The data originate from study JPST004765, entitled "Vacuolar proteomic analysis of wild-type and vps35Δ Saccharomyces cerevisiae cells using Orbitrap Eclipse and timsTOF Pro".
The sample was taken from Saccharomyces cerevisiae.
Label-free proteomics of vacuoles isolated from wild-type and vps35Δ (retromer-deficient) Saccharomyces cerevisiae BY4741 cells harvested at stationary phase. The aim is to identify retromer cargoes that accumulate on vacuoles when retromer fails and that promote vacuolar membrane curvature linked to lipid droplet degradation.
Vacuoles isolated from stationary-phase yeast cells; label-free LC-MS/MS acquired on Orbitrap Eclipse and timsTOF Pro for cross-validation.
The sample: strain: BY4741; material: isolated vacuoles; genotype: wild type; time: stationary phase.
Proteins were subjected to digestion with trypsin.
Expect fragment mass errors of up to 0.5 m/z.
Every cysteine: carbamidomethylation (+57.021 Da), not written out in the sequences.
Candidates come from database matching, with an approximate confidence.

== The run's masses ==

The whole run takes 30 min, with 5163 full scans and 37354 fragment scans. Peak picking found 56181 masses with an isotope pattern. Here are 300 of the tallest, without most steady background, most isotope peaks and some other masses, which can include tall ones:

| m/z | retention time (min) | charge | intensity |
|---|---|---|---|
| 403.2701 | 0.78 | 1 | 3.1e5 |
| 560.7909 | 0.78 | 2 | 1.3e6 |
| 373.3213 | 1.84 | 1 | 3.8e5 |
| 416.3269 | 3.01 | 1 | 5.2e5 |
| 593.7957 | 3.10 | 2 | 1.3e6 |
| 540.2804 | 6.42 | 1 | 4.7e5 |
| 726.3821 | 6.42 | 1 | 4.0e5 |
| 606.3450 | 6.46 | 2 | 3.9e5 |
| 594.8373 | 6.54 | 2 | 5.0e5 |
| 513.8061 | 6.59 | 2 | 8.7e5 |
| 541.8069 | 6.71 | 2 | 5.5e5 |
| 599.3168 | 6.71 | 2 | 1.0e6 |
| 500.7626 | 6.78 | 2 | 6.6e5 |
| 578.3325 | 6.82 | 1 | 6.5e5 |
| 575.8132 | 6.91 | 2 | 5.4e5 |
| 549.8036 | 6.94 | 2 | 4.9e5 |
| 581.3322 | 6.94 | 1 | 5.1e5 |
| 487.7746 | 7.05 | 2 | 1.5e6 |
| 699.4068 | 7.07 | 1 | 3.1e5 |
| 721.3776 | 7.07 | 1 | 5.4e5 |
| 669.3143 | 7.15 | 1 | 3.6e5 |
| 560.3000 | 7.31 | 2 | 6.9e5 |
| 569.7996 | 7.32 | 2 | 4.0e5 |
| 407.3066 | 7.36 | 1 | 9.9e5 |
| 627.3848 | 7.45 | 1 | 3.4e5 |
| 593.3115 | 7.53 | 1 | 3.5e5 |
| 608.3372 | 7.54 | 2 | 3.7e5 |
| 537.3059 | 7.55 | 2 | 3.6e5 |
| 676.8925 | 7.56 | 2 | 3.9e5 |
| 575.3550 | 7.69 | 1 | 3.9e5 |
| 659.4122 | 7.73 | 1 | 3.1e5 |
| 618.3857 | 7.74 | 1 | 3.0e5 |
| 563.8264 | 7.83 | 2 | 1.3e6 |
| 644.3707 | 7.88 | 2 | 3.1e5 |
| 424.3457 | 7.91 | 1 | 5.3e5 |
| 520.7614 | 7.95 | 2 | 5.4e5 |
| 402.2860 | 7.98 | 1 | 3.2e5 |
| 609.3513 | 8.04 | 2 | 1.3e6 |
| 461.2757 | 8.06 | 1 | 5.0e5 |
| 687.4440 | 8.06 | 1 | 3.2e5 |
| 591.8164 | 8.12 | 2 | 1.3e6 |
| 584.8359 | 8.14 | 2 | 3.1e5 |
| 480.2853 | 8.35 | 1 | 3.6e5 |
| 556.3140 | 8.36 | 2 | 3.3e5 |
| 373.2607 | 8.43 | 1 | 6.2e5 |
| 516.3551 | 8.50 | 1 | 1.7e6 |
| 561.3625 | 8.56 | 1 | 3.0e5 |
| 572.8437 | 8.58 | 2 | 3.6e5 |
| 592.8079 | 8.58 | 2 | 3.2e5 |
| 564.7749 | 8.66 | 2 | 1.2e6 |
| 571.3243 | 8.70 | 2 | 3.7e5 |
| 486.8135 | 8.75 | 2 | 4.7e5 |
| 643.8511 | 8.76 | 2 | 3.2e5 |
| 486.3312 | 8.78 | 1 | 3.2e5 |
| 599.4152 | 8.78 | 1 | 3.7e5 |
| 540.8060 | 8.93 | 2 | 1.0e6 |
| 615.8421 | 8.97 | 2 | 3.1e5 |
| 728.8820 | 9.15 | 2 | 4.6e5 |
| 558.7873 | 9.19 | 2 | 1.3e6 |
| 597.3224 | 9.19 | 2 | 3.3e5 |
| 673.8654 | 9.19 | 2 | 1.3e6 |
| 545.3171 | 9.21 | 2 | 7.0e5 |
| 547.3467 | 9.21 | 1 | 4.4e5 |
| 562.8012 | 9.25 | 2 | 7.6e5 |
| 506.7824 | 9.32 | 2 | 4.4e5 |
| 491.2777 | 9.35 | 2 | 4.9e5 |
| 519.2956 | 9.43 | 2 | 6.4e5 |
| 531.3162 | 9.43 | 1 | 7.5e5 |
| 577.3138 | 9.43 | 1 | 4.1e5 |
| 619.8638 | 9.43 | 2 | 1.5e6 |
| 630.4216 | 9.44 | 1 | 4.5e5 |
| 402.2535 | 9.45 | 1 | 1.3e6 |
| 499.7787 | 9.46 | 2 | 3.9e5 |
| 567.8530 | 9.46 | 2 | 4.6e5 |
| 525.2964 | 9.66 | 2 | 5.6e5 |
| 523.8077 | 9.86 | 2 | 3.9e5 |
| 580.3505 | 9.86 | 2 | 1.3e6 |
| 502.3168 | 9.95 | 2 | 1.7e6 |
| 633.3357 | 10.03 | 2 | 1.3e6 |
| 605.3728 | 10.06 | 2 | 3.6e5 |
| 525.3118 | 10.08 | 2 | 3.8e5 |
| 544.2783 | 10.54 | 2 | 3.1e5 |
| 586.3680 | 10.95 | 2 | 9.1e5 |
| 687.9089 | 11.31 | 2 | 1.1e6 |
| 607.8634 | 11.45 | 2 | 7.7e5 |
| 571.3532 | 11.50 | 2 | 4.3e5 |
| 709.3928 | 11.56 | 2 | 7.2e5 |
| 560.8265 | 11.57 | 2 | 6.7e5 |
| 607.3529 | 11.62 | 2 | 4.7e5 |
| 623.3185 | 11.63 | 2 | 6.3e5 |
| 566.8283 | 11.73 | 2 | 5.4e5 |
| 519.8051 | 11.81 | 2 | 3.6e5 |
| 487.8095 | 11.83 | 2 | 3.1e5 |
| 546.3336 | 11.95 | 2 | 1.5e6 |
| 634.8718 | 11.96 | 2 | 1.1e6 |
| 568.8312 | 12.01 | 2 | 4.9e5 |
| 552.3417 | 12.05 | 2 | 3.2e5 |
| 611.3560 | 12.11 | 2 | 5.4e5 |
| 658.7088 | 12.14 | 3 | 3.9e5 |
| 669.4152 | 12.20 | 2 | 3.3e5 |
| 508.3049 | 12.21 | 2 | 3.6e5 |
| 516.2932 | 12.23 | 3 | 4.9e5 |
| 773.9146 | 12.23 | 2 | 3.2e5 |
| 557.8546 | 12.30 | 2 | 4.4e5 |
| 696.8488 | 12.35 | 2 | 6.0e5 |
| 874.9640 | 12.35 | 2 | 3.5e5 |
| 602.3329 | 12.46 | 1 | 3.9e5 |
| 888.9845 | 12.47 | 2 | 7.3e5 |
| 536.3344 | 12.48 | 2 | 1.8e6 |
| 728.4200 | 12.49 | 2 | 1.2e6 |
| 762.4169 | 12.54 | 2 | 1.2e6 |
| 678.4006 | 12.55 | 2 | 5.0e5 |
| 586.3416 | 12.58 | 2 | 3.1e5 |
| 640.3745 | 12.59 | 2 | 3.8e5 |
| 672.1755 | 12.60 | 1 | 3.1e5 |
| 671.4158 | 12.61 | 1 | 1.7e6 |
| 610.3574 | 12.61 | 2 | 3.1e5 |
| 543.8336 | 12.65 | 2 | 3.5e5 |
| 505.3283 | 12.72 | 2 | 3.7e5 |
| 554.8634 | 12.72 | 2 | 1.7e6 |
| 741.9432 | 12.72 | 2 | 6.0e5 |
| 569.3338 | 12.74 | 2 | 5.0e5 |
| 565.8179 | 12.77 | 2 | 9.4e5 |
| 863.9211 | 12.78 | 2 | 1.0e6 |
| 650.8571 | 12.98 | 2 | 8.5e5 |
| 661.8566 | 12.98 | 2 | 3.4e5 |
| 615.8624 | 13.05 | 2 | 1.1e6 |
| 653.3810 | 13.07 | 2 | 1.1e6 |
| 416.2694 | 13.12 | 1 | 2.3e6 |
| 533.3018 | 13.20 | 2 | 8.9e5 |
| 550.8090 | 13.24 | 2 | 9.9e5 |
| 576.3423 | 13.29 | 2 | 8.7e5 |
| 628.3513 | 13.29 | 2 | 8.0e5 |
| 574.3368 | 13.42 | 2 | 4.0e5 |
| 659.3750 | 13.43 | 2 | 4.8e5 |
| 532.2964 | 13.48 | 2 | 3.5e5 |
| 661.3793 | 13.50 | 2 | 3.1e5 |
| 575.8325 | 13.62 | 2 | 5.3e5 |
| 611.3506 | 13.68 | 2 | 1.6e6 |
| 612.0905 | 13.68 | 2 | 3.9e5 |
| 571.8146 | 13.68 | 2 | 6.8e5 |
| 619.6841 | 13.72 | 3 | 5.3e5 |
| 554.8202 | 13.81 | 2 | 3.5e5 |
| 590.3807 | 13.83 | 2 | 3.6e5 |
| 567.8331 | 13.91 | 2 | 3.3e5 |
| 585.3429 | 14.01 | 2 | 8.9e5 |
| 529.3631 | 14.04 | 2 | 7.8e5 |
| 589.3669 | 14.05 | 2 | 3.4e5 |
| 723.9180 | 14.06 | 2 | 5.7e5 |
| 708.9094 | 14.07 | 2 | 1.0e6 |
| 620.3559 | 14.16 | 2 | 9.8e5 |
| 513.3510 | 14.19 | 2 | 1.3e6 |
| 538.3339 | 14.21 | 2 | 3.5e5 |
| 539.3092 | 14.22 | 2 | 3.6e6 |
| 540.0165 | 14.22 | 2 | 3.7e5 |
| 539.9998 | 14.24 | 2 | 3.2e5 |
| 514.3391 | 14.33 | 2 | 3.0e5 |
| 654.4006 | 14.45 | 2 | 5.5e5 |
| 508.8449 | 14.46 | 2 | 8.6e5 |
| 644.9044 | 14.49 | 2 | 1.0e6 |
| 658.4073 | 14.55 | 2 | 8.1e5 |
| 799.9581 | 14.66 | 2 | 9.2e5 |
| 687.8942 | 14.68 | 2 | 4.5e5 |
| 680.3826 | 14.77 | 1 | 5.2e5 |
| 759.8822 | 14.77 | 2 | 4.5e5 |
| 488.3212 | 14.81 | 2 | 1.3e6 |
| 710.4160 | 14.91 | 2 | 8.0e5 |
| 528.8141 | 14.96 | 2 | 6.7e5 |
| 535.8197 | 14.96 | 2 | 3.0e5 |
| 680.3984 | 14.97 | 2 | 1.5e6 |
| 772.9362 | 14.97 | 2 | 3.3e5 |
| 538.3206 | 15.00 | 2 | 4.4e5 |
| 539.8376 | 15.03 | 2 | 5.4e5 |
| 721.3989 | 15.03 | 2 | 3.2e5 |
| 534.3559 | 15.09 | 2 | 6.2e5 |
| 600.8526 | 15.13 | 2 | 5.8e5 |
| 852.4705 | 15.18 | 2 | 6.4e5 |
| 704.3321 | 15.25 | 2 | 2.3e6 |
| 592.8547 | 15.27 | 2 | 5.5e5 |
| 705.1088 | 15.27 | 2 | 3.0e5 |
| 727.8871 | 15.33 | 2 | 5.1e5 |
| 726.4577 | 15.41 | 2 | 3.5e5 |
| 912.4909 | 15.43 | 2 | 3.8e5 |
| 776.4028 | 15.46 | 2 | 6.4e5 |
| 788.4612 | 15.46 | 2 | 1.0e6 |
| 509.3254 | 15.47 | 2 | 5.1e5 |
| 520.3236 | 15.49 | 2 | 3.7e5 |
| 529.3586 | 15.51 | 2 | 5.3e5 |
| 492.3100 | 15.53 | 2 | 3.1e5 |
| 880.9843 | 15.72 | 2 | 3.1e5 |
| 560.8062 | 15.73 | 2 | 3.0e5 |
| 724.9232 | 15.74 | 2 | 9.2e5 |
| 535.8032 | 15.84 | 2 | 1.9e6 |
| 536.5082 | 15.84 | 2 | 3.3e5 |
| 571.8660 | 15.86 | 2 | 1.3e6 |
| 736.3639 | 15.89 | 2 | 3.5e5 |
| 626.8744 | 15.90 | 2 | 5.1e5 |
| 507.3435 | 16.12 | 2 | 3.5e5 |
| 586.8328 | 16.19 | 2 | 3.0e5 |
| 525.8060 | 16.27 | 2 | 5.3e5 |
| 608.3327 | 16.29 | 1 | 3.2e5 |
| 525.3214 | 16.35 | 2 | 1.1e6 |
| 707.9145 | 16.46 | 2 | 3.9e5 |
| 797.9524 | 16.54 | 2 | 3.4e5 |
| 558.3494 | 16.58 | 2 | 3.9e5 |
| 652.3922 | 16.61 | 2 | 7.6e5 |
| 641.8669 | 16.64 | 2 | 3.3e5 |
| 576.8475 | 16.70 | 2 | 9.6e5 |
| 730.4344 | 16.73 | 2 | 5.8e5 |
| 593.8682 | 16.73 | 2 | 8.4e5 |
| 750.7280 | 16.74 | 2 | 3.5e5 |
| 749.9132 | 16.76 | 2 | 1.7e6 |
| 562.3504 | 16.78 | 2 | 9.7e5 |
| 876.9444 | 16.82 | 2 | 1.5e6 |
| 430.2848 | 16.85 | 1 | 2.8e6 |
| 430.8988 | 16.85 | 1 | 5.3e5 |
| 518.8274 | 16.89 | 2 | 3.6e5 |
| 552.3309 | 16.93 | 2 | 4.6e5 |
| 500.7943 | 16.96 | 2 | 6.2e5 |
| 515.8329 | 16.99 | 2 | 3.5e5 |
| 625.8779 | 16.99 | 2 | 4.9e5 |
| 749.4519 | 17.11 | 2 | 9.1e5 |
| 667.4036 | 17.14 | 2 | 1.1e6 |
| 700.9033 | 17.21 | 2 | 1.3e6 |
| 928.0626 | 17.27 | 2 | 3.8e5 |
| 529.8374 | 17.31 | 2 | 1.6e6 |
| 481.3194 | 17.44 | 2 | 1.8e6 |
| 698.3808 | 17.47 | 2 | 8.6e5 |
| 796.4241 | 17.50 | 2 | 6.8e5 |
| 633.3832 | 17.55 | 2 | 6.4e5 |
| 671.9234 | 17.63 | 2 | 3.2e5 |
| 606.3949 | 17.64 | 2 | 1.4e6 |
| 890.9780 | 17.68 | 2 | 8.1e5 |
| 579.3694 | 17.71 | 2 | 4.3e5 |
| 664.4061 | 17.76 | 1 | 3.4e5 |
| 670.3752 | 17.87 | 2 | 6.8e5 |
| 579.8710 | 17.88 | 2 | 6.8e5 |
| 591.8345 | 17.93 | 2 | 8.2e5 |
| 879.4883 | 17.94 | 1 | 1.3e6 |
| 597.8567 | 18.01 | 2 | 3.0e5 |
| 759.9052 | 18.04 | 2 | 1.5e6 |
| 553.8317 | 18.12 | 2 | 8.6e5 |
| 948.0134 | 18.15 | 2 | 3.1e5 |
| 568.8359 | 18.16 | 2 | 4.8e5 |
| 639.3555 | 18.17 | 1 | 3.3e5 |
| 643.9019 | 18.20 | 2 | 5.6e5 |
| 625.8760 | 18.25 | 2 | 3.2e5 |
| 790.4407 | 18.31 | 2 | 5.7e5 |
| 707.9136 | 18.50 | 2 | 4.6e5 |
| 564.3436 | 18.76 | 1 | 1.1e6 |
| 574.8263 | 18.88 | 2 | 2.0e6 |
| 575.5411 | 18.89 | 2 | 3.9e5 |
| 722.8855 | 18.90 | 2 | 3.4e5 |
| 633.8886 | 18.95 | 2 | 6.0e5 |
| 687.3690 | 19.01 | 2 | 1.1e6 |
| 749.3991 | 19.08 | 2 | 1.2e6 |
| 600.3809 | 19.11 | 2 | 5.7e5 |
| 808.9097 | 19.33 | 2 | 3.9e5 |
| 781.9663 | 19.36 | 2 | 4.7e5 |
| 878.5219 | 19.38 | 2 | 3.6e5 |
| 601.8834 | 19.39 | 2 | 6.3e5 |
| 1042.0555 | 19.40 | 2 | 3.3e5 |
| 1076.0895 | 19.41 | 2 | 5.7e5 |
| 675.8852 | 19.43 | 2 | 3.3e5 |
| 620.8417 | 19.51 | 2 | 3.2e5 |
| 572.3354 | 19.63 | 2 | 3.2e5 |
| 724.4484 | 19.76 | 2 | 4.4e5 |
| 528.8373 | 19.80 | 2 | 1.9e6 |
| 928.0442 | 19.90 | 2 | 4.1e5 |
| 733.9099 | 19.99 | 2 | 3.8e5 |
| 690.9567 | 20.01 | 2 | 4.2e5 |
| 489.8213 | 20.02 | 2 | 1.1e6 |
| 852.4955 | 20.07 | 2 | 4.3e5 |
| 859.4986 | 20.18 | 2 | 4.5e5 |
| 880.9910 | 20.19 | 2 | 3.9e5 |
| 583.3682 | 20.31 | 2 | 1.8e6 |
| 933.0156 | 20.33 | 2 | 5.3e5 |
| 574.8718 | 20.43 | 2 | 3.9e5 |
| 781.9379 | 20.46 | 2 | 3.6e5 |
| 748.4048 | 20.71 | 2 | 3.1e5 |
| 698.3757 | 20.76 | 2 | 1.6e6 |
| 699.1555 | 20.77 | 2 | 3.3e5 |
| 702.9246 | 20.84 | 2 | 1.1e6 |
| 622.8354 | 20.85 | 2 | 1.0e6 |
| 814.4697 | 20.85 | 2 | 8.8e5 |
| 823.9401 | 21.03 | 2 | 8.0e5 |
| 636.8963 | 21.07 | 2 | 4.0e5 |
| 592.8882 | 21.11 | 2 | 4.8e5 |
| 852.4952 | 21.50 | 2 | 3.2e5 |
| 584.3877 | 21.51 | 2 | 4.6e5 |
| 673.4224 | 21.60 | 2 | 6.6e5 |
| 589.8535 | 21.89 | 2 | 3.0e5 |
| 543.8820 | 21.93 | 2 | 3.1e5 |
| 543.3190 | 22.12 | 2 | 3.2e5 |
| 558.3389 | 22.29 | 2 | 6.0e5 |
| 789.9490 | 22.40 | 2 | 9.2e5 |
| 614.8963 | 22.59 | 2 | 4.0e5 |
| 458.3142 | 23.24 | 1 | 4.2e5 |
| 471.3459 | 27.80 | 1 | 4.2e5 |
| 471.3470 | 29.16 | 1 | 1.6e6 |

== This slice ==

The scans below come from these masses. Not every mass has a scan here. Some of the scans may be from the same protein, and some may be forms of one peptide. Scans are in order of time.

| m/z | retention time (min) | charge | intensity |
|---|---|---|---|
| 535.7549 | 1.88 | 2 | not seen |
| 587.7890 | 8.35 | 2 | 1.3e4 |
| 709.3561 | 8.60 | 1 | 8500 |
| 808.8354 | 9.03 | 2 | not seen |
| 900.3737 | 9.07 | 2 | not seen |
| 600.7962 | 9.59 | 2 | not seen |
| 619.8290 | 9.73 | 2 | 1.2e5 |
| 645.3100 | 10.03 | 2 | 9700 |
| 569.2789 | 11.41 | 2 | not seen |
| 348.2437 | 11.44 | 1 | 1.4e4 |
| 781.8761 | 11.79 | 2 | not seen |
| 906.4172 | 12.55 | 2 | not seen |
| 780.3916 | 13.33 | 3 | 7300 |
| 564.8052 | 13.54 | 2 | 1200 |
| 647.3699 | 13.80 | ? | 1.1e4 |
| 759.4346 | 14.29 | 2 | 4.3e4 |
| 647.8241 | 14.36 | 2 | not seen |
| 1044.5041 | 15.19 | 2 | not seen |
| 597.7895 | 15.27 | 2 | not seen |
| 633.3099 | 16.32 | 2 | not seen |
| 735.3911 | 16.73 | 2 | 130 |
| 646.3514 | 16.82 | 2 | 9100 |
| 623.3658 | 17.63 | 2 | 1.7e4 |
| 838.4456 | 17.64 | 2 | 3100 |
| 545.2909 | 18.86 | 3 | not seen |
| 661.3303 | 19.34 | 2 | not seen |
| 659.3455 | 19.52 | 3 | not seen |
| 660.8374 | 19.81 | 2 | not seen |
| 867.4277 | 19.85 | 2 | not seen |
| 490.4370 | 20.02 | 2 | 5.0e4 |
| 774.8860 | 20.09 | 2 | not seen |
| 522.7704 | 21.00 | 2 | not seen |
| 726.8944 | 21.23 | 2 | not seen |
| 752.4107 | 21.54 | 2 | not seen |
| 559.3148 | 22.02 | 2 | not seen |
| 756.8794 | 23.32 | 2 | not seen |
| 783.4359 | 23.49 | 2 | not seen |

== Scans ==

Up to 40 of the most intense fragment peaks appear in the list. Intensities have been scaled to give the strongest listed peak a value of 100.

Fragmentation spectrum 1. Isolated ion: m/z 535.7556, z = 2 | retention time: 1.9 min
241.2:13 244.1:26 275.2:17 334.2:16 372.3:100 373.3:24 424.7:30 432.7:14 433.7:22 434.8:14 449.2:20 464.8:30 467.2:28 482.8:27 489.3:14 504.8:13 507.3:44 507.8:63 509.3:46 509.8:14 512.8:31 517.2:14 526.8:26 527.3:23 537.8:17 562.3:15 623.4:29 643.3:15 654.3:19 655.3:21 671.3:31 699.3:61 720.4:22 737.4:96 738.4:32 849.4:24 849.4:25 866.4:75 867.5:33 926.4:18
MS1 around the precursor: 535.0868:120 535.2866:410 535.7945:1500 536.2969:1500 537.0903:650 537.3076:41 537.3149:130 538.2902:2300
Top hit: GFENNHPQK (confidence 99%)
Source protein: Metal resistance protein YCF1 (YCF1, P39109)
Annotation:
y3: 372.3
y6: 737.4
y7: 866.4
b6: 699.3
y4: 509.3
y8++: 507.3
y7 13C: 867.5
y6 13C: 738.4
y5: 623.4
p-H2O++: 526.8
y7-NH3: 849.4
y3 13C: 373.3
y6-NH3: 720.4
y7++: 433.7
y2: 275.2
b3: 334.2
b5: 562.3

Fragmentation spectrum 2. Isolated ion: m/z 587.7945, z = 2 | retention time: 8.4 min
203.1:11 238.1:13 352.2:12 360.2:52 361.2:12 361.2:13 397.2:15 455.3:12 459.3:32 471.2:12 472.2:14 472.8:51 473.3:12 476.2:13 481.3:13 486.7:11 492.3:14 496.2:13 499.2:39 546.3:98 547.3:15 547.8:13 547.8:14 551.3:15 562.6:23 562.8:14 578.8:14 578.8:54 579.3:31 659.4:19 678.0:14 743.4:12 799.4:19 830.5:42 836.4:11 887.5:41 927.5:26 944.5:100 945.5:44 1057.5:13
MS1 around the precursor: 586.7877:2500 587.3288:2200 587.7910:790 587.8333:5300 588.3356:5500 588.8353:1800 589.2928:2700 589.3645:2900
Top hit: TEGGGNLSVGQR (confidence 99%)
Source protein: Metal resistance protein YCF1 (YCF1, P39109)
Annotation:
y10: 944.5
y5: 546.3
p-H2O++: 578.8
y3: 360.2
y10++: 472.8
y10 13C: 945.5
y8: 830.5
y9: 887.5
b6-NH3: 499.2
y4: 459.3
y10-NH3: 927.5
y6: 659.4
y5 13C: 547.3
y3 13C: 361.2
a2: 203.1

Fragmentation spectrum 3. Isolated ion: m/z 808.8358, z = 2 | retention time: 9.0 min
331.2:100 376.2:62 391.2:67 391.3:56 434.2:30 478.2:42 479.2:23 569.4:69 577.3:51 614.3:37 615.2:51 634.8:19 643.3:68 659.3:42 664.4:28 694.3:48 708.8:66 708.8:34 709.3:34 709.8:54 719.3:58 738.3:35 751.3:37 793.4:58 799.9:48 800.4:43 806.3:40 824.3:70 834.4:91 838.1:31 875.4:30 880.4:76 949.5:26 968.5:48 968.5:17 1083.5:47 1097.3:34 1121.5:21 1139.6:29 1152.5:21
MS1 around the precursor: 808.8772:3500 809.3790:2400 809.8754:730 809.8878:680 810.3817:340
Top hit: SNEFGDSSESSVRES (confidence 99%)
Source protein: Metal resistance protein YCF1 (YCF1, P39109)
Annotation:
b3: 331.2
y8: 880.4
b8: 824.3
y3: 391.2
b7-H2O: 719.3
y7: 793.4
y5: 577.3
p-H2O++: 799.9
b4: 478.2
b8-H2O: 806.3
y11: 1139.6
y6: 664.4
y9-H2O: 949.5
y11-H2O: 1121.5
y12-H2O++: 634.8

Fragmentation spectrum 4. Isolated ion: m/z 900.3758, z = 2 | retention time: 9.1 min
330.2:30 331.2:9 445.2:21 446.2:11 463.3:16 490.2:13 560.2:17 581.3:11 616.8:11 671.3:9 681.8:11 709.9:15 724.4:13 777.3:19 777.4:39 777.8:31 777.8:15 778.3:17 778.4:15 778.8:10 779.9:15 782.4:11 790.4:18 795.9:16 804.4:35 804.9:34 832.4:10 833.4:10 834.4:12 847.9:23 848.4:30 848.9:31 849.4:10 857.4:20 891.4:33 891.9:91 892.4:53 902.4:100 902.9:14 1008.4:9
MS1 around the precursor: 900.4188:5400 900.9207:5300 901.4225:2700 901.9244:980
Top hit: FVTDYNSERQDDHSS (confidence 99%)
Source protein: Metal resistance protein YCF1 (YCF1, P39109)
Annotation:
y13++: 777.4
b13++: 804.4
p-H2O++: 891.4
y3 or b3-H2O: 330.2
y4 or b4-H2O: 445.2
y5: 560.2
b4: 463.3
y6-NH3: 671.3

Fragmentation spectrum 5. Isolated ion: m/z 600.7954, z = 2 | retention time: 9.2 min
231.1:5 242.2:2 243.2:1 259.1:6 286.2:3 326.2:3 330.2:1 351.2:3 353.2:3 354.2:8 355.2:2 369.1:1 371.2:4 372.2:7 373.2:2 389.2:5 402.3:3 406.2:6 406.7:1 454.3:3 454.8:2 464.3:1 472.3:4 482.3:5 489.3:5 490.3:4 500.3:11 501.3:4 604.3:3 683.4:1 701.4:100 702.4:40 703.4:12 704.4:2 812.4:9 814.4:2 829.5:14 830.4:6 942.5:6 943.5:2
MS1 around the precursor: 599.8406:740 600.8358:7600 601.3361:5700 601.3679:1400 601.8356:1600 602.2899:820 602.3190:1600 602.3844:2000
Top hit: EELQPDSVQR (confidence 99%)
Source protein: Metal resistance protein YCF1 (YCF1, P39109)
Annotation:
y6: 701.4
y6 13C: 702.4
y7: 829.5
b4: 500.3
y7-NH3: 812.4
b3-H2O: 354.2
b3: 372.2
y8: 942.5
y7 13C: 830.4
y7-H2O++: 406.2
b2: 259.1
y4: 489.3
b4-H2O: 482.3
a2: 231.1
b4 13C: 501.3
y5: 604.3
y6++: 351.2
y3: 402.3
y2-NH3: 286.2
y8 13C: 943.5
b3 13C: 373.2
y6-H2O: 683.4

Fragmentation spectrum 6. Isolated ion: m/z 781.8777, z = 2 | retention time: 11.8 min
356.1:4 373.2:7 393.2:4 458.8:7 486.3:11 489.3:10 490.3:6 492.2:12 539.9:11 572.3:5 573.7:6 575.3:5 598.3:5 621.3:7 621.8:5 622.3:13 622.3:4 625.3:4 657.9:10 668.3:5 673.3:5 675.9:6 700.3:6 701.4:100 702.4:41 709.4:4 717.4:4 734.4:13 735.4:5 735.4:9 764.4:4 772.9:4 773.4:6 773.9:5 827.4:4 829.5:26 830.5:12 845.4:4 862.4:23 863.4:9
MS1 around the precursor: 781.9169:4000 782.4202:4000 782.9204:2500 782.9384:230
Against scan 5, the neutral mass is about 362.16 Da heavier. Recurring here: that scan's y4, y6 and y7. Moved by the same mass: scan 5's b2 to 621.3 (b5 here), b3 to 734.4 (b6 here), b4 to 862.4 (b7 here).
Top hit: FTNEELQPDSVQR (confidence 99%)
Source protein: Metal resistance protein YCF1 (YCF1, P39109)
Annotation:
y6: 701.4
y6 13C: 702.4
y7: 829.5
b7: 862.4
b6: 734.4
y7 13C: 830.5
b4: 492.2
y11++: 657.9
y4: 489.3
b7 13C: 863.4
b5: 621.3
b6 13C: 735.4
b7-NH3: 845.4
b6-NH3: 717.4
p-H2O++: 772.9

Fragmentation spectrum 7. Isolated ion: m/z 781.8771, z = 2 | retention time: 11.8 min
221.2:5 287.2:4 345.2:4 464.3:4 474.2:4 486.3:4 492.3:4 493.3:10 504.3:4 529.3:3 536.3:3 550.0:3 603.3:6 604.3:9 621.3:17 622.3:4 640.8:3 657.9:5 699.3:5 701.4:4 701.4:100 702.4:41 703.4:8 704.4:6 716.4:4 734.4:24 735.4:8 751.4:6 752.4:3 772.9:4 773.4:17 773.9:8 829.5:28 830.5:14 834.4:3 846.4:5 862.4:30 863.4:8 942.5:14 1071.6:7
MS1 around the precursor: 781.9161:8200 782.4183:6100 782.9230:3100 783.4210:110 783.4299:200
Same precursor as scan 6 and at about the same time. The peaks in common include that scan's b4, b5, b6, b7, y6, y7 and y11++.
Top hit: FTNEELQPDSVQR (confidence 99%)
Source protein: Metal resistance protein YCF1 (YCF1, P39109)
Annotation:
y6: 701.4
y6 13C: 702.4
b7: 862.4
y7: 829.5
b6: 734.4
b5: 621.3
y7 13C: 830.5
y8: 942.5
b5-NH3 or y5: 604.3
b6 13C: 735.4
b7 13C: 863.4
y9: 1071.6
b5-H2O: 603.3
a2: 221.2
y11++: 657.9
b6-H2O: 716.4
b4: 492.3
a4: 464.3
p-H2O++: 772.9
b5 13C: 622.3
b3-H2O: 345.2
b4-H2O: 474.2
a7: 834.4
y9++: 536.3

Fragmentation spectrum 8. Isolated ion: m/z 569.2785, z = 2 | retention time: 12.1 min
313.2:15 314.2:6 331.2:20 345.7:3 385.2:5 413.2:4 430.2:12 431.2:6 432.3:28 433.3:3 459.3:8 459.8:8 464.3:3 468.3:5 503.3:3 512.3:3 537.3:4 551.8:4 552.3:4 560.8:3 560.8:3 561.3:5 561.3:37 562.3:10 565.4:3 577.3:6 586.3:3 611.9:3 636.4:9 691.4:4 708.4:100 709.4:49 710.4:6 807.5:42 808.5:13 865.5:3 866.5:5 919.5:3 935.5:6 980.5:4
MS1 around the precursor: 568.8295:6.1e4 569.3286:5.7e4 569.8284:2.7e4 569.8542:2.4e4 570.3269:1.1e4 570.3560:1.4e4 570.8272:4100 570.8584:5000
Top hit: DSQVFEGTVR (confidence 99%)
Source protein: Metal resistance protein YCF1 (YCF1, P39109)
Annotation:
y6: 708.4
y6 13C: 709.4
y7: 807.5
y5: 561.3
y4: 432.3
b3: 331.2
b3-H2O: 313.2
y7 13C: 808.5
b4: 430.2
y5 13C: 562.3
y8: 935.5
b5: 577.3
y8++: 468.3
b4-NH3: 413.2
y6-NH3: 691.4
y4 13C: 433.3

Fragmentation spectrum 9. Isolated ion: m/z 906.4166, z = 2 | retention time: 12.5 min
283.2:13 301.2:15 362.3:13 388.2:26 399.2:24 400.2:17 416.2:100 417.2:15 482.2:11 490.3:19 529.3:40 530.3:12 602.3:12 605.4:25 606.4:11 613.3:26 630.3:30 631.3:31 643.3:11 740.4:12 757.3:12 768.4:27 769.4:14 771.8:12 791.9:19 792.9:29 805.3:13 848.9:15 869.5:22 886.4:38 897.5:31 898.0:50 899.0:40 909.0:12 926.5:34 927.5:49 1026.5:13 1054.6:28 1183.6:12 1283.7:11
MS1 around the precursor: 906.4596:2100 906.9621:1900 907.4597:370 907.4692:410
Top hit: DNGEITQQGTYDEITK (confidence 99%)
Source protein: Metal resistance protein YCF1 (YCF1, P39109)
Annotation:
b4: 416.2
b5: 529.3
b8: 886.4
y8: 926.5
p-H2O++: 897.5
b6: 630.3
y9: 1054.6
y6: 768.4
a4: 388.2
b6-NH3: 613.3
y5: 605.4
b4-NH3: 399.2
y7: 869.5
y14++: 791.9
y4: 490.3
b4 13C: 417.2
y15++: 848.9
y6 13C: 769.4
b10-H2O: 1026.5
b7-H2O: 740.4
a6: 602.3
b5 13C: 530.3
y5 13C: 606.4
y11: 1283.7

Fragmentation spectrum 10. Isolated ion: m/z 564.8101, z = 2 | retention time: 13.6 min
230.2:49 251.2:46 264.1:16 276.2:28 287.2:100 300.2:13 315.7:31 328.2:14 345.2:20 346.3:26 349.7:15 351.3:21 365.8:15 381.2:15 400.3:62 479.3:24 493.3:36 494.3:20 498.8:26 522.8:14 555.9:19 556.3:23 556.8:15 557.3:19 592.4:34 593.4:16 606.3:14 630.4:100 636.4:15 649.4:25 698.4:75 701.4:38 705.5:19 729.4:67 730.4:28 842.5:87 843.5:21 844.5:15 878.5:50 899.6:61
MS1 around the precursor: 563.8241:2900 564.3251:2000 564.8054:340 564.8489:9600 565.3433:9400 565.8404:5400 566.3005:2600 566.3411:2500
Top hit: HLIEHVLGPN (confidence 99%)
Source protein: Metal resistance protein YCF1 (YCF1, P39109)
Annotation:
y3: 287.2
b5: 630.4
b7: 842.5
b6: 729.4
y4: 400.3
b8: 899.6
y8: 878.5
y2: 230.2
b2: 251.2
b4: 493.3
b5++: 315.7
b6 13C: 730.4
b9++: 498.8
b3-H2O: 346.3
b7 13C: 843.5
p-H2O++: 555.9
y6: 636.4

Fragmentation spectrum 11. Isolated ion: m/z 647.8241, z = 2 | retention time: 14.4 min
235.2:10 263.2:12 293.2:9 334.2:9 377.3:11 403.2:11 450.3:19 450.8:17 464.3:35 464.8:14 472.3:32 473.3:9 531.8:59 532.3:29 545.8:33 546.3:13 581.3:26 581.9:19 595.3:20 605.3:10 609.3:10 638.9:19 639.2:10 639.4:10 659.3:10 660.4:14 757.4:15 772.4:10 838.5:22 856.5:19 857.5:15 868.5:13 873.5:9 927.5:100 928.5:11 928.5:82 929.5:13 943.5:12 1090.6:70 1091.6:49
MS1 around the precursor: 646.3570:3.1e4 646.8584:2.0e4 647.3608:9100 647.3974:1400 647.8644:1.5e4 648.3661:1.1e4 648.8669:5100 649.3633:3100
Top hit: GFATVHGSVAYVS (confidence 99%)
Source protein: Metal resistance protein YCF1 (YCF1, P39109)
Annotation:
b10: 927.5
y11: 1090.6
y11 13C: 1091.6
b10++: 464.3
y11++ or b11++: 545.8
b9-H2O: 838.5
b6-H2O: 595.3
p-H2O++: 638.9
b9: 856.5
b8: 757.4
b4: 377.3
b10 13C: 928.5

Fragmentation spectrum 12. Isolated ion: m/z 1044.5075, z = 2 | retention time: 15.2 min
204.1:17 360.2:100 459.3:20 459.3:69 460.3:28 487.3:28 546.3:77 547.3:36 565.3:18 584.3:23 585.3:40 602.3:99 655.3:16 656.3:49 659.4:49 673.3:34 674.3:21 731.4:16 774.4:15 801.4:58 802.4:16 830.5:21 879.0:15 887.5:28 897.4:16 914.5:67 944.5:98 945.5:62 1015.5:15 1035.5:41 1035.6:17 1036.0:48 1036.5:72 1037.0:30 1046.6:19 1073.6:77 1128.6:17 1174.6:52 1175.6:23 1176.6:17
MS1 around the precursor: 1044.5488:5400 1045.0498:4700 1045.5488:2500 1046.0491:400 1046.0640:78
Against scan 2, the neutral mass is about 913.43 Da heavier. Shared peaks include that scan's y3, y4, y5, y6, y8, y9 and y10.
Top hit: SNDGLDAQLTEGGGNLSVGQR (confidence 90%)
Source protein: Metal resistance protein YCF1 (YCF1, P39109)
Annotation:
y3: 360.2
b6: 602.3
y10: 944.5
y5: 546.3
y11: 1073.6
y4: 459.3
b9: 914.5
y10 13C: 945.5
b8: 801.4
y12: 1174.6
y6: 659.4
b7-NH3: 656.3
p-H2O++: 1035.5
b6-NH3: 585.3
y5 13C: 547.3
b7: 673.3
b5: 487.3
y4 13C: 460.3
y9: 887.5
b6-H2O: 584.3
y12 13C: 1175.6
y8: 830.5
b8 13C: 802.4
b9-NH3: 897.4
b7-H2O: 655.3
b10: 1015.5

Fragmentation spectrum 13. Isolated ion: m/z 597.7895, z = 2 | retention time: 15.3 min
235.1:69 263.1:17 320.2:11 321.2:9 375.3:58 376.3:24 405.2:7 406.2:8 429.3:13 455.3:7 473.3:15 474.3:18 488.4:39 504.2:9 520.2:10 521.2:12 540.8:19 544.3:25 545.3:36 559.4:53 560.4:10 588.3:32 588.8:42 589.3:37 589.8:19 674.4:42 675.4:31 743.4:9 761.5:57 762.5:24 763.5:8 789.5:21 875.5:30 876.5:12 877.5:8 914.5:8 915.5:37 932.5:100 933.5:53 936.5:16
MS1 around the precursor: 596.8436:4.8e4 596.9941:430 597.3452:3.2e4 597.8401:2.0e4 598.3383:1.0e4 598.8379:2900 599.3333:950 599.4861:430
Top hit: DFGNSDAISLR (confidence 99%)
Source protein: Metal resistance protein YCF1 (YCF1, P39109)
Annotation:
y9: 932.5
a2: 235.1
y3: 375.3
y7: 761.5
y5: 559.4
y9 13C: 933.5
y6: 674.4
p-H2O++: 588.8
y4: 488.4
y8: 875.5
y7 13C: 762.5
b2: 263.1
y8-H2O++: 429.3
b5: 521.2
y8 13C: 876.5
b3: 320.2
y5 13C: 560.4
b5-NH3: 504.2
y7-H2O: 743.4
y9-H2O: 914.5
a4: 406.2

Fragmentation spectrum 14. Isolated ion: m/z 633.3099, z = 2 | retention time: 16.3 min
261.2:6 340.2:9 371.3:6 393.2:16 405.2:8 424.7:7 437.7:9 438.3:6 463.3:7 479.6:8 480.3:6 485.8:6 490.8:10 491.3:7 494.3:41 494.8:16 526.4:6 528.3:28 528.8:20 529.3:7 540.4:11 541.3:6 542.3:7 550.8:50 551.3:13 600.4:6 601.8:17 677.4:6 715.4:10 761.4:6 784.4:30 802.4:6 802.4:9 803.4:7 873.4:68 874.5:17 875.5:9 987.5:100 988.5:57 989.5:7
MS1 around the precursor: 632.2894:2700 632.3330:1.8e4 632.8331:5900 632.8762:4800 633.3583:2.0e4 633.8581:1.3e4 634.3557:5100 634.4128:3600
Top hit: KPNPYDSANIF (confidence 99%)
Source protein: Metal resistance protein YCF1 (YCF1, P39109)
Annotation:
b9: 987.5
b8: 873.4
b9 13C: 988.5
b10++: 550.8
b9++: 494.3
b7-H2O: 784.4
b8 13C: 874.5
y3: 393.2
y5: 551.3
b6: 715.4
b3: 340.2
b7: 802.4
y2-H2O: 261.2
b5: 600.4

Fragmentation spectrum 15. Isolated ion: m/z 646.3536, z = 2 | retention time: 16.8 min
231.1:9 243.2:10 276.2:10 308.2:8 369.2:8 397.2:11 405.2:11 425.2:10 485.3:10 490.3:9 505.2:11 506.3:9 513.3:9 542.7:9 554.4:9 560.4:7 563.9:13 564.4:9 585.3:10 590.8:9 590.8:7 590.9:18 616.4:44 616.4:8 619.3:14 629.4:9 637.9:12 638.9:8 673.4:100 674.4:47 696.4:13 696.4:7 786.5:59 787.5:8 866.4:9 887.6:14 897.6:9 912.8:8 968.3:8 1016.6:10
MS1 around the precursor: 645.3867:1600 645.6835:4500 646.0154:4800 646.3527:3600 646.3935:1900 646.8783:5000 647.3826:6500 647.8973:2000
Top hit: FQETLGGLATVR (confidence 85%)
Source protein: Metal resistance protein YCF1 (YCF1, P39109)
Annotation:
y7: 673.4
y8: 786.5
y7 13C: 674.4
y6: 616.4
b5: 619.3
y9: 887.6
y11-H2O++: 563.9
b3: 405.2
y10: 1016.6
b2: 276.2
b4: 506.3
y8 13C: 787.5

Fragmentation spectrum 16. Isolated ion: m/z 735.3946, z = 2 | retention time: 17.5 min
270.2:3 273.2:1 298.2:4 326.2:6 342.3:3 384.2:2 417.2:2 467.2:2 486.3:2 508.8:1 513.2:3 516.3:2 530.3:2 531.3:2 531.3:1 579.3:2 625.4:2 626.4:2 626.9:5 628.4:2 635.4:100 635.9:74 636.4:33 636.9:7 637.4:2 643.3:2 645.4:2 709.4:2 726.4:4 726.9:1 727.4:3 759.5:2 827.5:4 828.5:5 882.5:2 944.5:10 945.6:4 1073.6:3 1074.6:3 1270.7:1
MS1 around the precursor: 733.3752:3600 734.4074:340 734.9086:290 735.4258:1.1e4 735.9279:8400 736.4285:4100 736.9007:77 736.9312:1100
Top hit: SIPVEGELEQLQK (confidence 99%)
Source protein: Metal resistance protein YCF1 (YCF1, P39109)
Annotation:
y11++: 635.4
y8: 944.5
p-H2O++: 726.4
y8 13C: 945.6
b3: 298.2
y9: 1073.6
a3: 270.2
y11-H2O++: 626.4
y4: 516.3
y5: 645.4

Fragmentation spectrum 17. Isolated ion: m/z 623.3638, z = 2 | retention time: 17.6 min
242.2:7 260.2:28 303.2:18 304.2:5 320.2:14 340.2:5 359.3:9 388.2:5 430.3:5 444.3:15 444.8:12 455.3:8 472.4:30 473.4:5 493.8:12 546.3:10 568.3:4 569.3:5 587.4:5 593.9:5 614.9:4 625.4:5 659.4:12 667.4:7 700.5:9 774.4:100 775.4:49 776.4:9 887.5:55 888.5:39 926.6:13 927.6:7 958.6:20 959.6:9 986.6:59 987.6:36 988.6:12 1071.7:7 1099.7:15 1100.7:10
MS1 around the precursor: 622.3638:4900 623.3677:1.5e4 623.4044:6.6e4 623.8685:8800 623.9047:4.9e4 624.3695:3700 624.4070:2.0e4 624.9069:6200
Top hit: YRPELDLVLK (confidence 99%)
Source protein: Metal resistance protein YCF1 (YCF1, P39109)
Annotation:
b6: 774.4
b8: 986.6
b7: 887.5
b6 13C: 775.4
b7 13C: 888.5
b8 13C: 987.6
y4: 472.4
y2: 260.2
a8: 958.6
b2-NH3: 303.2
b7++: 444.3
b9: 1099.7
b2: 320.2
y8: 926.6
b8++: 493.8
b5: 659.4
b4: 546.3
b9 13C: 1100.7
y6: 700.5
y3: 359.3
y8 13C: 927.6
y2-H2O: 242.2
a9: 1071.7
y5: 587.4
y4 13C: 473.4
y5-H2O: 569.3

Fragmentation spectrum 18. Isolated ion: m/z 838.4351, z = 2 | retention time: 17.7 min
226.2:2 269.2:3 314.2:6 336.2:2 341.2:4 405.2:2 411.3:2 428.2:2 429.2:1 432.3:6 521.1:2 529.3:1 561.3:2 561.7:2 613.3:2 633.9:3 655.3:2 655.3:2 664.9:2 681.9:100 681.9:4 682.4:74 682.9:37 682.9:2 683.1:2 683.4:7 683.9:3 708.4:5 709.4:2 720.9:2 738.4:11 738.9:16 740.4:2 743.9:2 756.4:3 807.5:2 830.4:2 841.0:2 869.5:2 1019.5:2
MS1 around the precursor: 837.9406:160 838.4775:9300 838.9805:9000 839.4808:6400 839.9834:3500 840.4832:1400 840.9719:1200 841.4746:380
Compared with scan 8, this peptide measures about 538.31 Da heavier. Shared peaks include scan 8's y4, y5 and y6. Moved by the same mass: that scan's b3 to 869.5 (b8 here).
Top hit: SIIPQDSQVFEGTVR (confidence 99%)
Source protein: Metal resistance protein YCF1 (YCF1, P39109)
Annotation:
y12++: 681.9
y13++: 738.4
b3: 314.2
y4: 432.3
y6: 708.4
y6 13C: 709.4
y5: 561.3
b8: 869.5

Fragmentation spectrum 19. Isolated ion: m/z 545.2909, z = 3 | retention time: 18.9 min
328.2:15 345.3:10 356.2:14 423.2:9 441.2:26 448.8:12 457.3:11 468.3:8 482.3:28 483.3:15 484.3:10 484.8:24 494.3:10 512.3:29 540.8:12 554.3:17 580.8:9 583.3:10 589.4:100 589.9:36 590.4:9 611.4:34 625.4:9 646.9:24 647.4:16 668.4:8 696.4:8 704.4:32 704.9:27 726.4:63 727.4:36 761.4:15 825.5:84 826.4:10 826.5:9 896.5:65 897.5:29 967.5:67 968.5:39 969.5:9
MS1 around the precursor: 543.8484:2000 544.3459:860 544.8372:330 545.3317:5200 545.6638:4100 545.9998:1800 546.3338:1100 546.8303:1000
Top hit: LLDDPLAAVDEHVAR (confidence 99%)
Source protein: Metal resistance protein YCF1 (YCF1, P39109)
Annotation:
y11++: 589.4
y7: 825.5
y9: 967.5
y8: 896.5
y6: 726.4
y9 13C: 968.5
y6 13C: 727.4
y5: 611.4
y13++: 704.4
y8 13C: 897.5
b10++: 512.3
y4: 482.3
y12++: 646.9
b5: 554.3
y8++: 448.8
y10++: 540.8
b4: 457.3
y7 13C: 826.4
y3: 345.3

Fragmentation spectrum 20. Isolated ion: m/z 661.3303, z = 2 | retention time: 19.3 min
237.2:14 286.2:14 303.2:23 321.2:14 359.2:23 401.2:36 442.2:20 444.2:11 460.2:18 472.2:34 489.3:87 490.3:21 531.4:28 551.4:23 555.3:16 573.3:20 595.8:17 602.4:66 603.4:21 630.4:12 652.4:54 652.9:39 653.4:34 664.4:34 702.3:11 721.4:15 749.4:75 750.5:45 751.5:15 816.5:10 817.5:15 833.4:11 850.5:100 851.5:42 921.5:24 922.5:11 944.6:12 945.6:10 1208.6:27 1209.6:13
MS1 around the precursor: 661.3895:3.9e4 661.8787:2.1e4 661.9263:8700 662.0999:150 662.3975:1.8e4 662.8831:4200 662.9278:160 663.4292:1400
Top hit: IGDDATFLWQR (confidence 99%)
Source protein: Metal resistance protein YCF1 (YCF1, P39109)
Annotation:
y6: 850.5
y3: 489.3
y5: 749.4
y4: 602.4
p-H2O++: 652.4
y5 13C: 750.5
y6 13C: 851.5
b4: 401.2
b5: 472.2
y10: 1208.6
y7: 921.5
y2: 303.2
y3 13C: 490.3
y4 13C: 603.4
b6: 573.3
y10-H2O++: 595.8
b6-H2O: 555.3
b3: 286.2
y10 13C: 1209.6
b7-H2O: 702.3
b8: 833.4
y7 13C: 922.5
a5: 444.2

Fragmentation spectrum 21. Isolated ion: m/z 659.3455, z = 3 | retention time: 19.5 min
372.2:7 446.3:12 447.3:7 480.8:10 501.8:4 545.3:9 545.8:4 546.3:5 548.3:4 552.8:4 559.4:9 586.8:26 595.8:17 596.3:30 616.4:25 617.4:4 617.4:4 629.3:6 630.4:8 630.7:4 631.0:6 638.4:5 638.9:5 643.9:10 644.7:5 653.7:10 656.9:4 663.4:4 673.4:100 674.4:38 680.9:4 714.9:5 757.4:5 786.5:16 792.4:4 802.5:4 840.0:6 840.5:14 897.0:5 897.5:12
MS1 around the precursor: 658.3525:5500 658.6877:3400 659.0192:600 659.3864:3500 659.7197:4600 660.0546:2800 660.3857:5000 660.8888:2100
Compared with scan 15, this peptide measures about 684.32 Da heavier. Recurring here: that scan's y6, y7 and y8.
Top hit: SPIYSHFQETLGGLATVR (confidence 99%)
Source protein: Metal resistance protein YCF1 (YCF1, P39109)
Annotation:
y7: 673.4
y7 13C: 674.4
b10-H2O++: 586.8
y6: 616.4
b10++: 595.8
y8: 786.5
y4: 446.3
p-H2O+++: 653.7
b8++: 480.8
y5: 559.4
b9++: 545.3
y15++: 840.0
y13++: 714.9
y6 13C: 617.4
b12++: 680.9
b5: 548.3

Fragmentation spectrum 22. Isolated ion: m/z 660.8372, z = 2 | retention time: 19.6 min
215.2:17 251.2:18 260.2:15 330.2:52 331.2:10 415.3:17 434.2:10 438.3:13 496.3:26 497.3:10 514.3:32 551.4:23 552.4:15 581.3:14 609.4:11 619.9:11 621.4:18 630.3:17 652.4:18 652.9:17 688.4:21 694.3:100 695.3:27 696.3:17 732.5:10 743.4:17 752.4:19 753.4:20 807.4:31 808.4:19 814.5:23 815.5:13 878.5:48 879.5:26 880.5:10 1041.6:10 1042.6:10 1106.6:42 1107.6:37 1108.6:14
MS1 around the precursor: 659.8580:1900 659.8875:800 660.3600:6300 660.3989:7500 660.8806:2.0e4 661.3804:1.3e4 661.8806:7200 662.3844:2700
Top hit: TIDLAILM[+15.9949]DGDK (confidence 99%)
Source protein: Metal resistance protein YCF1 (YCF1, P39109)
Annotation:
y6: 694.3
b3: 330.2
y8: 878.5
y10: 1106.6
y10 13C: 1107.6
b5: 514.3
y7: 807.4
y6 13C: 695.3
b5-H2O: 496.3
y8 13C: 879.5
y7 13C: 808.4
b2: 215.2
a4: 415.3
y5: 581.3
b6-H2O: 609.4
b10-H2O: 1041.6
b5-H2O 13C: 497.3
y4: 434.2

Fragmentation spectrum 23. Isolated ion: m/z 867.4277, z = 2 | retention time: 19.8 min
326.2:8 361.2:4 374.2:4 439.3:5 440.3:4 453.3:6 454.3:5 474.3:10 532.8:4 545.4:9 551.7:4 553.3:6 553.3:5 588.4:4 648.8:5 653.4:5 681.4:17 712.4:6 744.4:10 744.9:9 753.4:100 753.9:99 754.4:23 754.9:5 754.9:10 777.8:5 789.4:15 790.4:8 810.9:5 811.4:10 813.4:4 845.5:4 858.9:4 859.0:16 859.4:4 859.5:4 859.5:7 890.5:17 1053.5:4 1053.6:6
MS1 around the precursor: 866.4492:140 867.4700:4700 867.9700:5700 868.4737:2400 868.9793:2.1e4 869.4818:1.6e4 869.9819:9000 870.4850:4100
Top hit: IDPINQYTDEAIWR (confidence 99%)
Source protein: Metal resistance protein YCF1 (YCF1, P39109)
Annotation:
y12++: 753.4
y7: 890.5
b6: 681.4
y6: 789.4
y12-H2O++: 744.4
y3: 474.3
y4: 545.4
b3: 326.2
y6 13C: 790.4
y8: 1053.6
b5: 553.3
b4: 439.3
y13++: 810.9
a6: 653.4
y2: 361.2

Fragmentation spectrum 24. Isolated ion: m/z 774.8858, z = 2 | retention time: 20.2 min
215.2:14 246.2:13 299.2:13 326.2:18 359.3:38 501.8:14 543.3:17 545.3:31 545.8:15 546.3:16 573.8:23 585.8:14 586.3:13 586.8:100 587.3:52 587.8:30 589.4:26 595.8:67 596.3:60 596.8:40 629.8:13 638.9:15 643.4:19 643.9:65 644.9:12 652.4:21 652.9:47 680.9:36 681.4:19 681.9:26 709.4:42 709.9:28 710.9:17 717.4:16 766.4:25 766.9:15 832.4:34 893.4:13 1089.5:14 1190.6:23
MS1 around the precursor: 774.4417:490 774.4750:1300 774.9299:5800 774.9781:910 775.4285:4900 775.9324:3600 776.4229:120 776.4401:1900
Compared with scan 21, the neutral mass is about 427.26 Da lighter. The peaks in common include that scan's b10++ and b12++. Moved by the same mass: scan 21's y7 to 246.2 (y3 here), y8 to 359.3 (y4 here).
Top hit: SPIYSHFQETLGGL (confidence 99%)
Source protein: Metal resistance protein YCF1 (YCF1, P39109)
Annotation:
b10++: 595.8
b13++: 709.4
y4: 359.3
b12++: 680.9
b7: 832.4
y6: 589.4
b10: 1190.6
b11++: 652.4
y7: 717.4
b9: 1089.5
y3: 246.2

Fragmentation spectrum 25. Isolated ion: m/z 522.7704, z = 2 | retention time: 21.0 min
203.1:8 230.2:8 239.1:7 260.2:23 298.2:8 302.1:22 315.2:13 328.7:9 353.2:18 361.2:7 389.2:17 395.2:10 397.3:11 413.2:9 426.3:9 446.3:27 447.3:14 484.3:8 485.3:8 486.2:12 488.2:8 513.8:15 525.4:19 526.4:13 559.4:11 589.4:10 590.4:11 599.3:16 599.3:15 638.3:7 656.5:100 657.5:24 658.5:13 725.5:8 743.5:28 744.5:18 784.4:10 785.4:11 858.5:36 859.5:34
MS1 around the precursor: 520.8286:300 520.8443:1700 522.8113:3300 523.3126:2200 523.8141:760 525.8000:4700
Top hit: DADSPLWKL (confidence 99%)
Source protein: Metal resistance protein YCF1 (YCF1, P39109)
Annotation:
y5: 656.5
y7: 858.5
y6: 743.5
y3: 446.3
y5 13C: 657.5
y2: 260.2
b3: 302.1
b4: 389.2
b6: 599.3
p-H2O++: 513.8
b5: 486.2
y4: 559.4
b7: 785.4
y5++: 328.7
y6-H2O: 725.5
a4: 361.2

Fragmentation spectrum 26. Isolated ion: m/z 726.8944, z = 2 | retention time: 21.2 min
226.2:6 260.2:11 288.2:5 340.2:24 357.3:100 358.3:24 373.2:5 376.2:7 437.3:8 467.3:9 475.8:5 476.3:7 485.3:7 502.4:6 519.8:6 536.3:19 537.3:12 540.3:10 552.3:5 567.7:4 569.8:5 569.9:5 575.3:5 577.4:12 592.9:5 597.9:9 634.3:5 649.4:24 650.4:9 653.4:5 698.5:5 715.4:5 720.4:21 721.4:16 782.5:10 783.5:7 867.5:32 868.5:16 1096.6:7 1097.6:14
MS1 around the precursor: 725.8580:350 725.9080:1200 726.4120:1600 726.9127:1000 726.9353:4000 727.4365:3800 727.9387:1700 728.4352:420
Top hit: AIHDVLAFTQPQL (confidence 99%)
Source protein: Metal resistance protein YCF1 (YCF1, P39109)
Annotation:
y3: 357.3
b8: 867.5
y3-NH3: 340.2
y3 13C: 358.3
b6: 649.4
b7: 720.4
b5: 536.3
b8 13C: 868.5
y2: 260.2
y4-H2O: 467.3
b6 13C: 650.4
b4: 437.3
y4: 485.3
b10: 1096.6
y6-H2O: 715.4

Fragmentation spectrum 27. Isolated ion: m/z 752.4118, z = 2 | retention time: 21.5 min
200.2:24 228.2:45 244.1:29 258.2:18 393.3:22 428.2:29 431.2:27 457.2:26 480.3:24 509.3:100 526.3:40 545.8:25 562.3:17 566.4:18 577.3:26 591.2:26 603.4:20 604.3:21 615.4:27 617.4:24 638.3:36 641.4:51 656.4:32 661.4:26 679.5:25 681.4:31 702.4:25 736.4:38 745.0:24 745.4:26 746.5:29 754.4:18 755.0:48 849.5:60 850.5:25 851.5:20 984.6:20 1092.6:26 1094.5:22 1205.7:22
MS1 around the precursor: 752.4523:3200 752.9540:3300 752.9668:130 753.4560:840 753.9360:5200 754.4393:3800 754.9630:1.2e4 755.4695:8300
Top hit: NIAINEIGLYDLR (confidence 99%)
Source protein: Metal resistance protein YCF1 (YCF1, P39109)
Annotation:
b5-NH3: 509.3
y7: 849.5
b2: 228.2
b5: 526.3
y6: 736.4
b6-NH3: 638.3
y5-H2O: 661.4
y9: 1092.6
y5: 679.5
y7 13C: 850.5
a2: 200.2
y10: 1205.7
y10++: 603.4
y4: 566.4

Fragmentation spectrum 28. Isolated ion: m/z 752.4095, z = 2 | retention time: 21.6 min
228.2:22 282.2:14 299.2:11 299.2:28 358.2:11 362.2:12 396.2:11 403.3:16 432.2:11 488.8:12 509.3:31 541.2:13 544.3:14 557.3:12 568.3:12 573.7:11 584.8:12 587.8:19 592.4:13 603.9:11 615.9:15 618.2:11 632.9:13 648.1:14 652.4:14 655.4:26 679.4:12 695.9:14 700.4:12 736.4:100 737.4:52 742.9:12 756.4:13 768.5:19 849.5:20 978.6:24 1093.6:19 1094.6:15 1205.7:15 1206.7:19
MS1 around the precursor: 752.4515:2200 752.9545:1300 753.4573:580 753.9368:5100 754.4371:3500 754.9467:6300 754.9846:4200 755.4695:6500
Same precursor as scan 27 and at about the same time. Recurring here: scan 27's b2, y5, y6, y7 and y10.
Top hit: NIAINEIGLYDLR (confidence 99%)
Source protein: Metal resistance protein YCF1 (YCF1, P39109)
Annotation:
y6: 736.4
y6 13C: 737.4
b5-NH3: 509.3
b3: 299.2
b6: 655.4
y8: 978.6
b2: 228.2
y7: 849.5
b7: 768.5
y3: 403.3
y10: 1205.7
b3-NH3: 282.2
y5: 679.4

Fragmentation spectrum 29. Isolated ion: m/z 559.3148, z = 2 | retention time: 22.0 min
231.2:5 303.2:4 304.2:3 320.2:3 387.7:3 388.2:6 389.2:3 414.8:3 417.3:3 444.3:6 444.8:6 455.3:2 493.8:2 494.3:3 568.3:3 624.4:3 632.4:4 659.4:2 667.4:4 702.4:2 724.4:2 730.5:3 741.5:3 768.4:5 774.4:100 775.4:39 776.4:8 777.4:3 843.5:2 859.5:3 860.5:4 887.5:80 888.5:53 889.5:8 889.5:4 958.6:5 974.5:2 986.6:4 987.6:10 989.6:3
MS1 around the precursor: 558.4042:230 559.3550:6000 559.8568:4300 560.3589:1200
Compared with scan 17, the neutral mass is about 128.10 Da lighter. Recurring here: that scan's b2, b5, b6, b7 and b8. Shifted by that mass: scan 17's y3 to 231.2 (y2 here).
Top hit: YRPELDLVL (confidence 99%)
Source protein: Metal resistance protein YCF1 (YCF1, P39109)
Annotation:
b6: 774.4
b7: 887.5
b7 13C: 888.5
b6 13C: 775.4
a8: 958.6
y2: 231.2
b8: 986.6
b2-NH3: 303.2
a7: 859.5
b3: 417.3
b2: 320.2
b5: 659.4

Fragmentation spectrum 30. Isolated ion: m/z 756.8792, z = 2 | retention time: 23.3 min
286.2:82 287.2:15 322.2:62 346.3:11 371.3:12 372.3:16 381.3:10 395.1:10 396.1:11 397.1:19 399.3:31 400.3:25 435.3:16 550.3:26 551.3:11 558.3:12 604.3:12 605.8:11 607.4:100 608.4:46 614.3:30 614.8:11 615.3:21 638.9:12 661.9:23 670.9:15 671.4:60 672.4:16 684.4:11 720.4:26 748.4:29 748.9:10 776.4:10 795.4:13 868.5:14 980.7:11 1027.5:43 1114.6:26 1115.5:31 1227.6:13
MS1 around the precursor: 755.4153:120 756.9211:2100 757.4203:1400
Top hit: TALLSCM[+15.9949]LGDLFR (confidence 99%)
Source protein: Metal resistance protein YCF1 (YCF1, P39109)
Annotation:
y5: 607.4
b3: 286.2
y2: 322.2
y5 13C: 608.4
y8: 1027.5
b4: 399.3
y10++: 614.3
y6: 720.4
y9: 1114.6
y4: 550.3
y11-H2O++: 661.9
y3: 435.3
y11++: 670.9
y10: 1227.6
a4: 371.3
y4 13C: 551.3
b4-H2O: 381.3

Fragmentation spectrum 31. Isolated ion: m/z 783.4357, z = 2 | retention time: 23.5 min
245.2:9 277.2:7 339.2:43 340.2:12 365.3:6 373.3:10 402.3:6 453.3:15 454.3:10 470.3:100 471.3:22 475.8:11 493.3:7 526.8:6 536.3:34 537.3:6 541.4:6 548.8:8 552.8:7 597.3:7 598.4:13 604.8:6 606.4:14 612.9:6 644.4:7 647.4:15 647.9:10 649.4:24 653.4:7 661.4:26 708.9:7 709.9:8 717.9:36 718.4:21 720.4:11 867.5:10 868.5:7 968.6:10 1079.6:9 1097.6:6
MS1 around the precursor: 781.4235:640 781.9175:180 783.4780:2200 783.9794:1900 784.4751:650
Relative to scan 26, the neutral mass is about 113.08 Da heavier. Recurring here: scan 26's b5, b6, b7 and b8. Shifted by that mass: that scan's y2 to 373.3 (y3 here), y3 to 470.3 (y4 here), y4 to 598.4 (y5 here).
Top hit: AIHDVLAFTQPQLL (confidence 99%)
Source protein: Metal resistance protein YCF1 (YCF1, P39109)
Annotation:
y4: 470.3
b13++: 717.9
b5: 536.3
b12++: 661.4
b6: 649.4
y4 13C: 471.3
y4-NH3: 453.3
y5: 598.4
b7: 720.4
b8: 867.5
b9: 968.6
y3: 373.3
b10-NH3: 1079.6
y2: 245.2
b10++: 548.8
b8 13C: 868.5
b11++: 597.3
b5 13C: 537.3

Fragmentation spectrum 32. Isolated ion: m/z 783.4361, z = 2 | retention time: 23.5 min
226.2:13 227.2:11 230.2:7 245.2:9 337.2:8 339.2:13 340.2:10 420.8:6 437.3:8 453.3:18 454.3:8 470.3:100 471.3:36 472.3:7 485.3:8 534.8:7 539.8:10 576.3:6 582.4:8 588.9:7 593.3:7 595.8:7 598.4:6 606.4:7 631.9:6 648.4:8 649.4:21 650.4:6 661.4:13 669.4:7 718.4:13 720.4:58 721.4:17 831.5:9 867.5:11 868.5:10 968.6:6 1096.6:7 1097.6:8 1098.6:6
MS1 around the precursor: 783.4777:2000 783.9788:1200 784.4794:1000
The same precursor as scan 31 and at about the same time. Shared peaks include scan 31's b6, b7, b8, b9, b12++, y2, y4 and y5.
Top hit: AIHDVLAFTQPQLL (confidence 99%)
Source protein: Metal resistance protein YCF1 (YCF1, P39109)
Annotation:
y4: 470.3
b7: 720.4
y4 13C: 471.3
b6: 649.4
y4-NH3: 453.3
b7 13C: 721.4
b12++: 661.4
b8: 867.5
y2: 245.2
b4: 437.3
b10: 1096.6
b9: 968.6
y5: 598.4
b6 13C: 650.4

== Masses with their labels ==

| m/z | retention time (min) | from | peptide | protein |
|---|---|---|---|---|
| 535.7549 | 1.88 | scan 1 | GFENNHPQK | YCF1 |
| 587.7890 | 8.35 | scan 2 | TEGGGNLSVGQR | YCF1 |
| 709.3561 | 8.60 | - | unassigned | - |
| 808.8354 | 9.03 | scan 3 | SNEFGDSSESSVRES | YCF1 |
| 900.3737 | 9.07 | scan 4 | FVTDYNSERQDDHSS | YCF1 |
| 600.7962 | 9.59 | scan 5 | EELQPDSVQR | YCF1 |
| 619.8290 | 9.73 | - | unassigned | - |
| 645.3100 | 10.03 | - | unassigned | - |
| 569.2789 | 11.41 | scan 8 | DSQVFEGTVR | YCF1 |
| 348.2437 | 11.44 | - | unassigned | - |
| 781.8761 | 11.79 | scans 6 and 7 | FTNEELQPDSVQR | YCF1 |
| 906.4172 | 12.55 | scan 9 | DNGEITQQGTYDEITK | YCF1 |
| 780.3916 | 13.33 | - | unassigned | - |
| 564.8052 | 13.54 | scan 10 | HLIEHVLGPN | YCF1 |
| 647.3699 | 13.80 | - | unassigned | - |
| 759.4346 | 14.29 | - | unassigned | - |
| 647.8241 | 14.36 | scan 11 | GFATVHGSVAYVS | YCF1 |
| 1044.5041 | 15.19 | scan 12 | SNDGLDAQLTEGGGNLSVGQR | YCF1 |
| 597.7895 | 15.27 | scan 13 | DFGNSDAISLR | YCF1 |
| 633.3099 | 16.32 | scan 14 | KPNPYDSANIF | YCF1 |
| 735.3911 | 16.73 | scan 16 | SIPVEGELEQLQK | YCF1 |
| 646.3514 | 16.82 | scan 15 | FQETLGGLATVR | YCF1 |
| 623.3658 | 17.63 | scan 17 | YRPELDLVLK | YCF1 |
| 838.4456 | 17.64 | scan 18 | SIIPQDSQVFEGTVR | YCF1 |
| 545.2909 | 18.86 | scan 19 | LLDDPLAAVDEHVAR | YCF1 |
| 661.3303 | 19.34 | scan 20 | IGDDATFLWQR | YCF1 |
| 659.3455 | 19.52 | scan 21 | SPIYSHFQETLGGLATVR | YCF1 |
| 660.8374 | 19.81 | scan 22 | TIDLAILM[+15.9949]DGDK | YCF1 |
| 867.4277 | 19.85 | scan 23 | IDPINQYTDEAIWR | YCF1 |
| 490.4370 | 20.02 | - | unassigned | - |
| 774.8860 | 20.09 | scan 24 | SPIYSHFQETLGGL | YCF1 |
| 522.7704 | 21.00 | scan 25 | DADSPLWKL | YCF1 |
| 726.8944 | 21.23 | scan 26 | AIHDVLAFTQPQL | YCF1 |
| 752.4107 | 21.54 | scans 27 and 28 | NIAINEIGLYDLR | YCF1 |
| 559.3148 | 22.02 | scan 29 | YRPELDLVL | YCF1 |
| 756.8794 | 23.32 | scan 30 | TALLSCM[+15.9949]LGDLFR | YCF1 |
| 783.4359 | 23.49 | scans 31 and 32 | AIHDVLAFTQPQLL | YCF1 |

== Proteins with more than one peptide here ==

- Scans 1, 2, 3, 4, 5, 6, 7, 8, 9, 10, 11, 12, 13, 14, 15, 16, 17, 18, 19, 20, 21, 22, 23, 24, 25, 26, 27, 28, 29, 30, 31 and 32: 29 peptides of Metal resistance protein YCF1 (YCF1, P39109). These scans cover residues 208-218, 295-308, 314-328, 331-339, 602-614, 628-638, 670-682, 685-697, 732-743, 775-799, 827-851, 863-890, 895-905, 1126-1143, 1281-1290, 1334-1346, 1350-1364, 1367-1380 and 1395-1415 of its 1515 residues.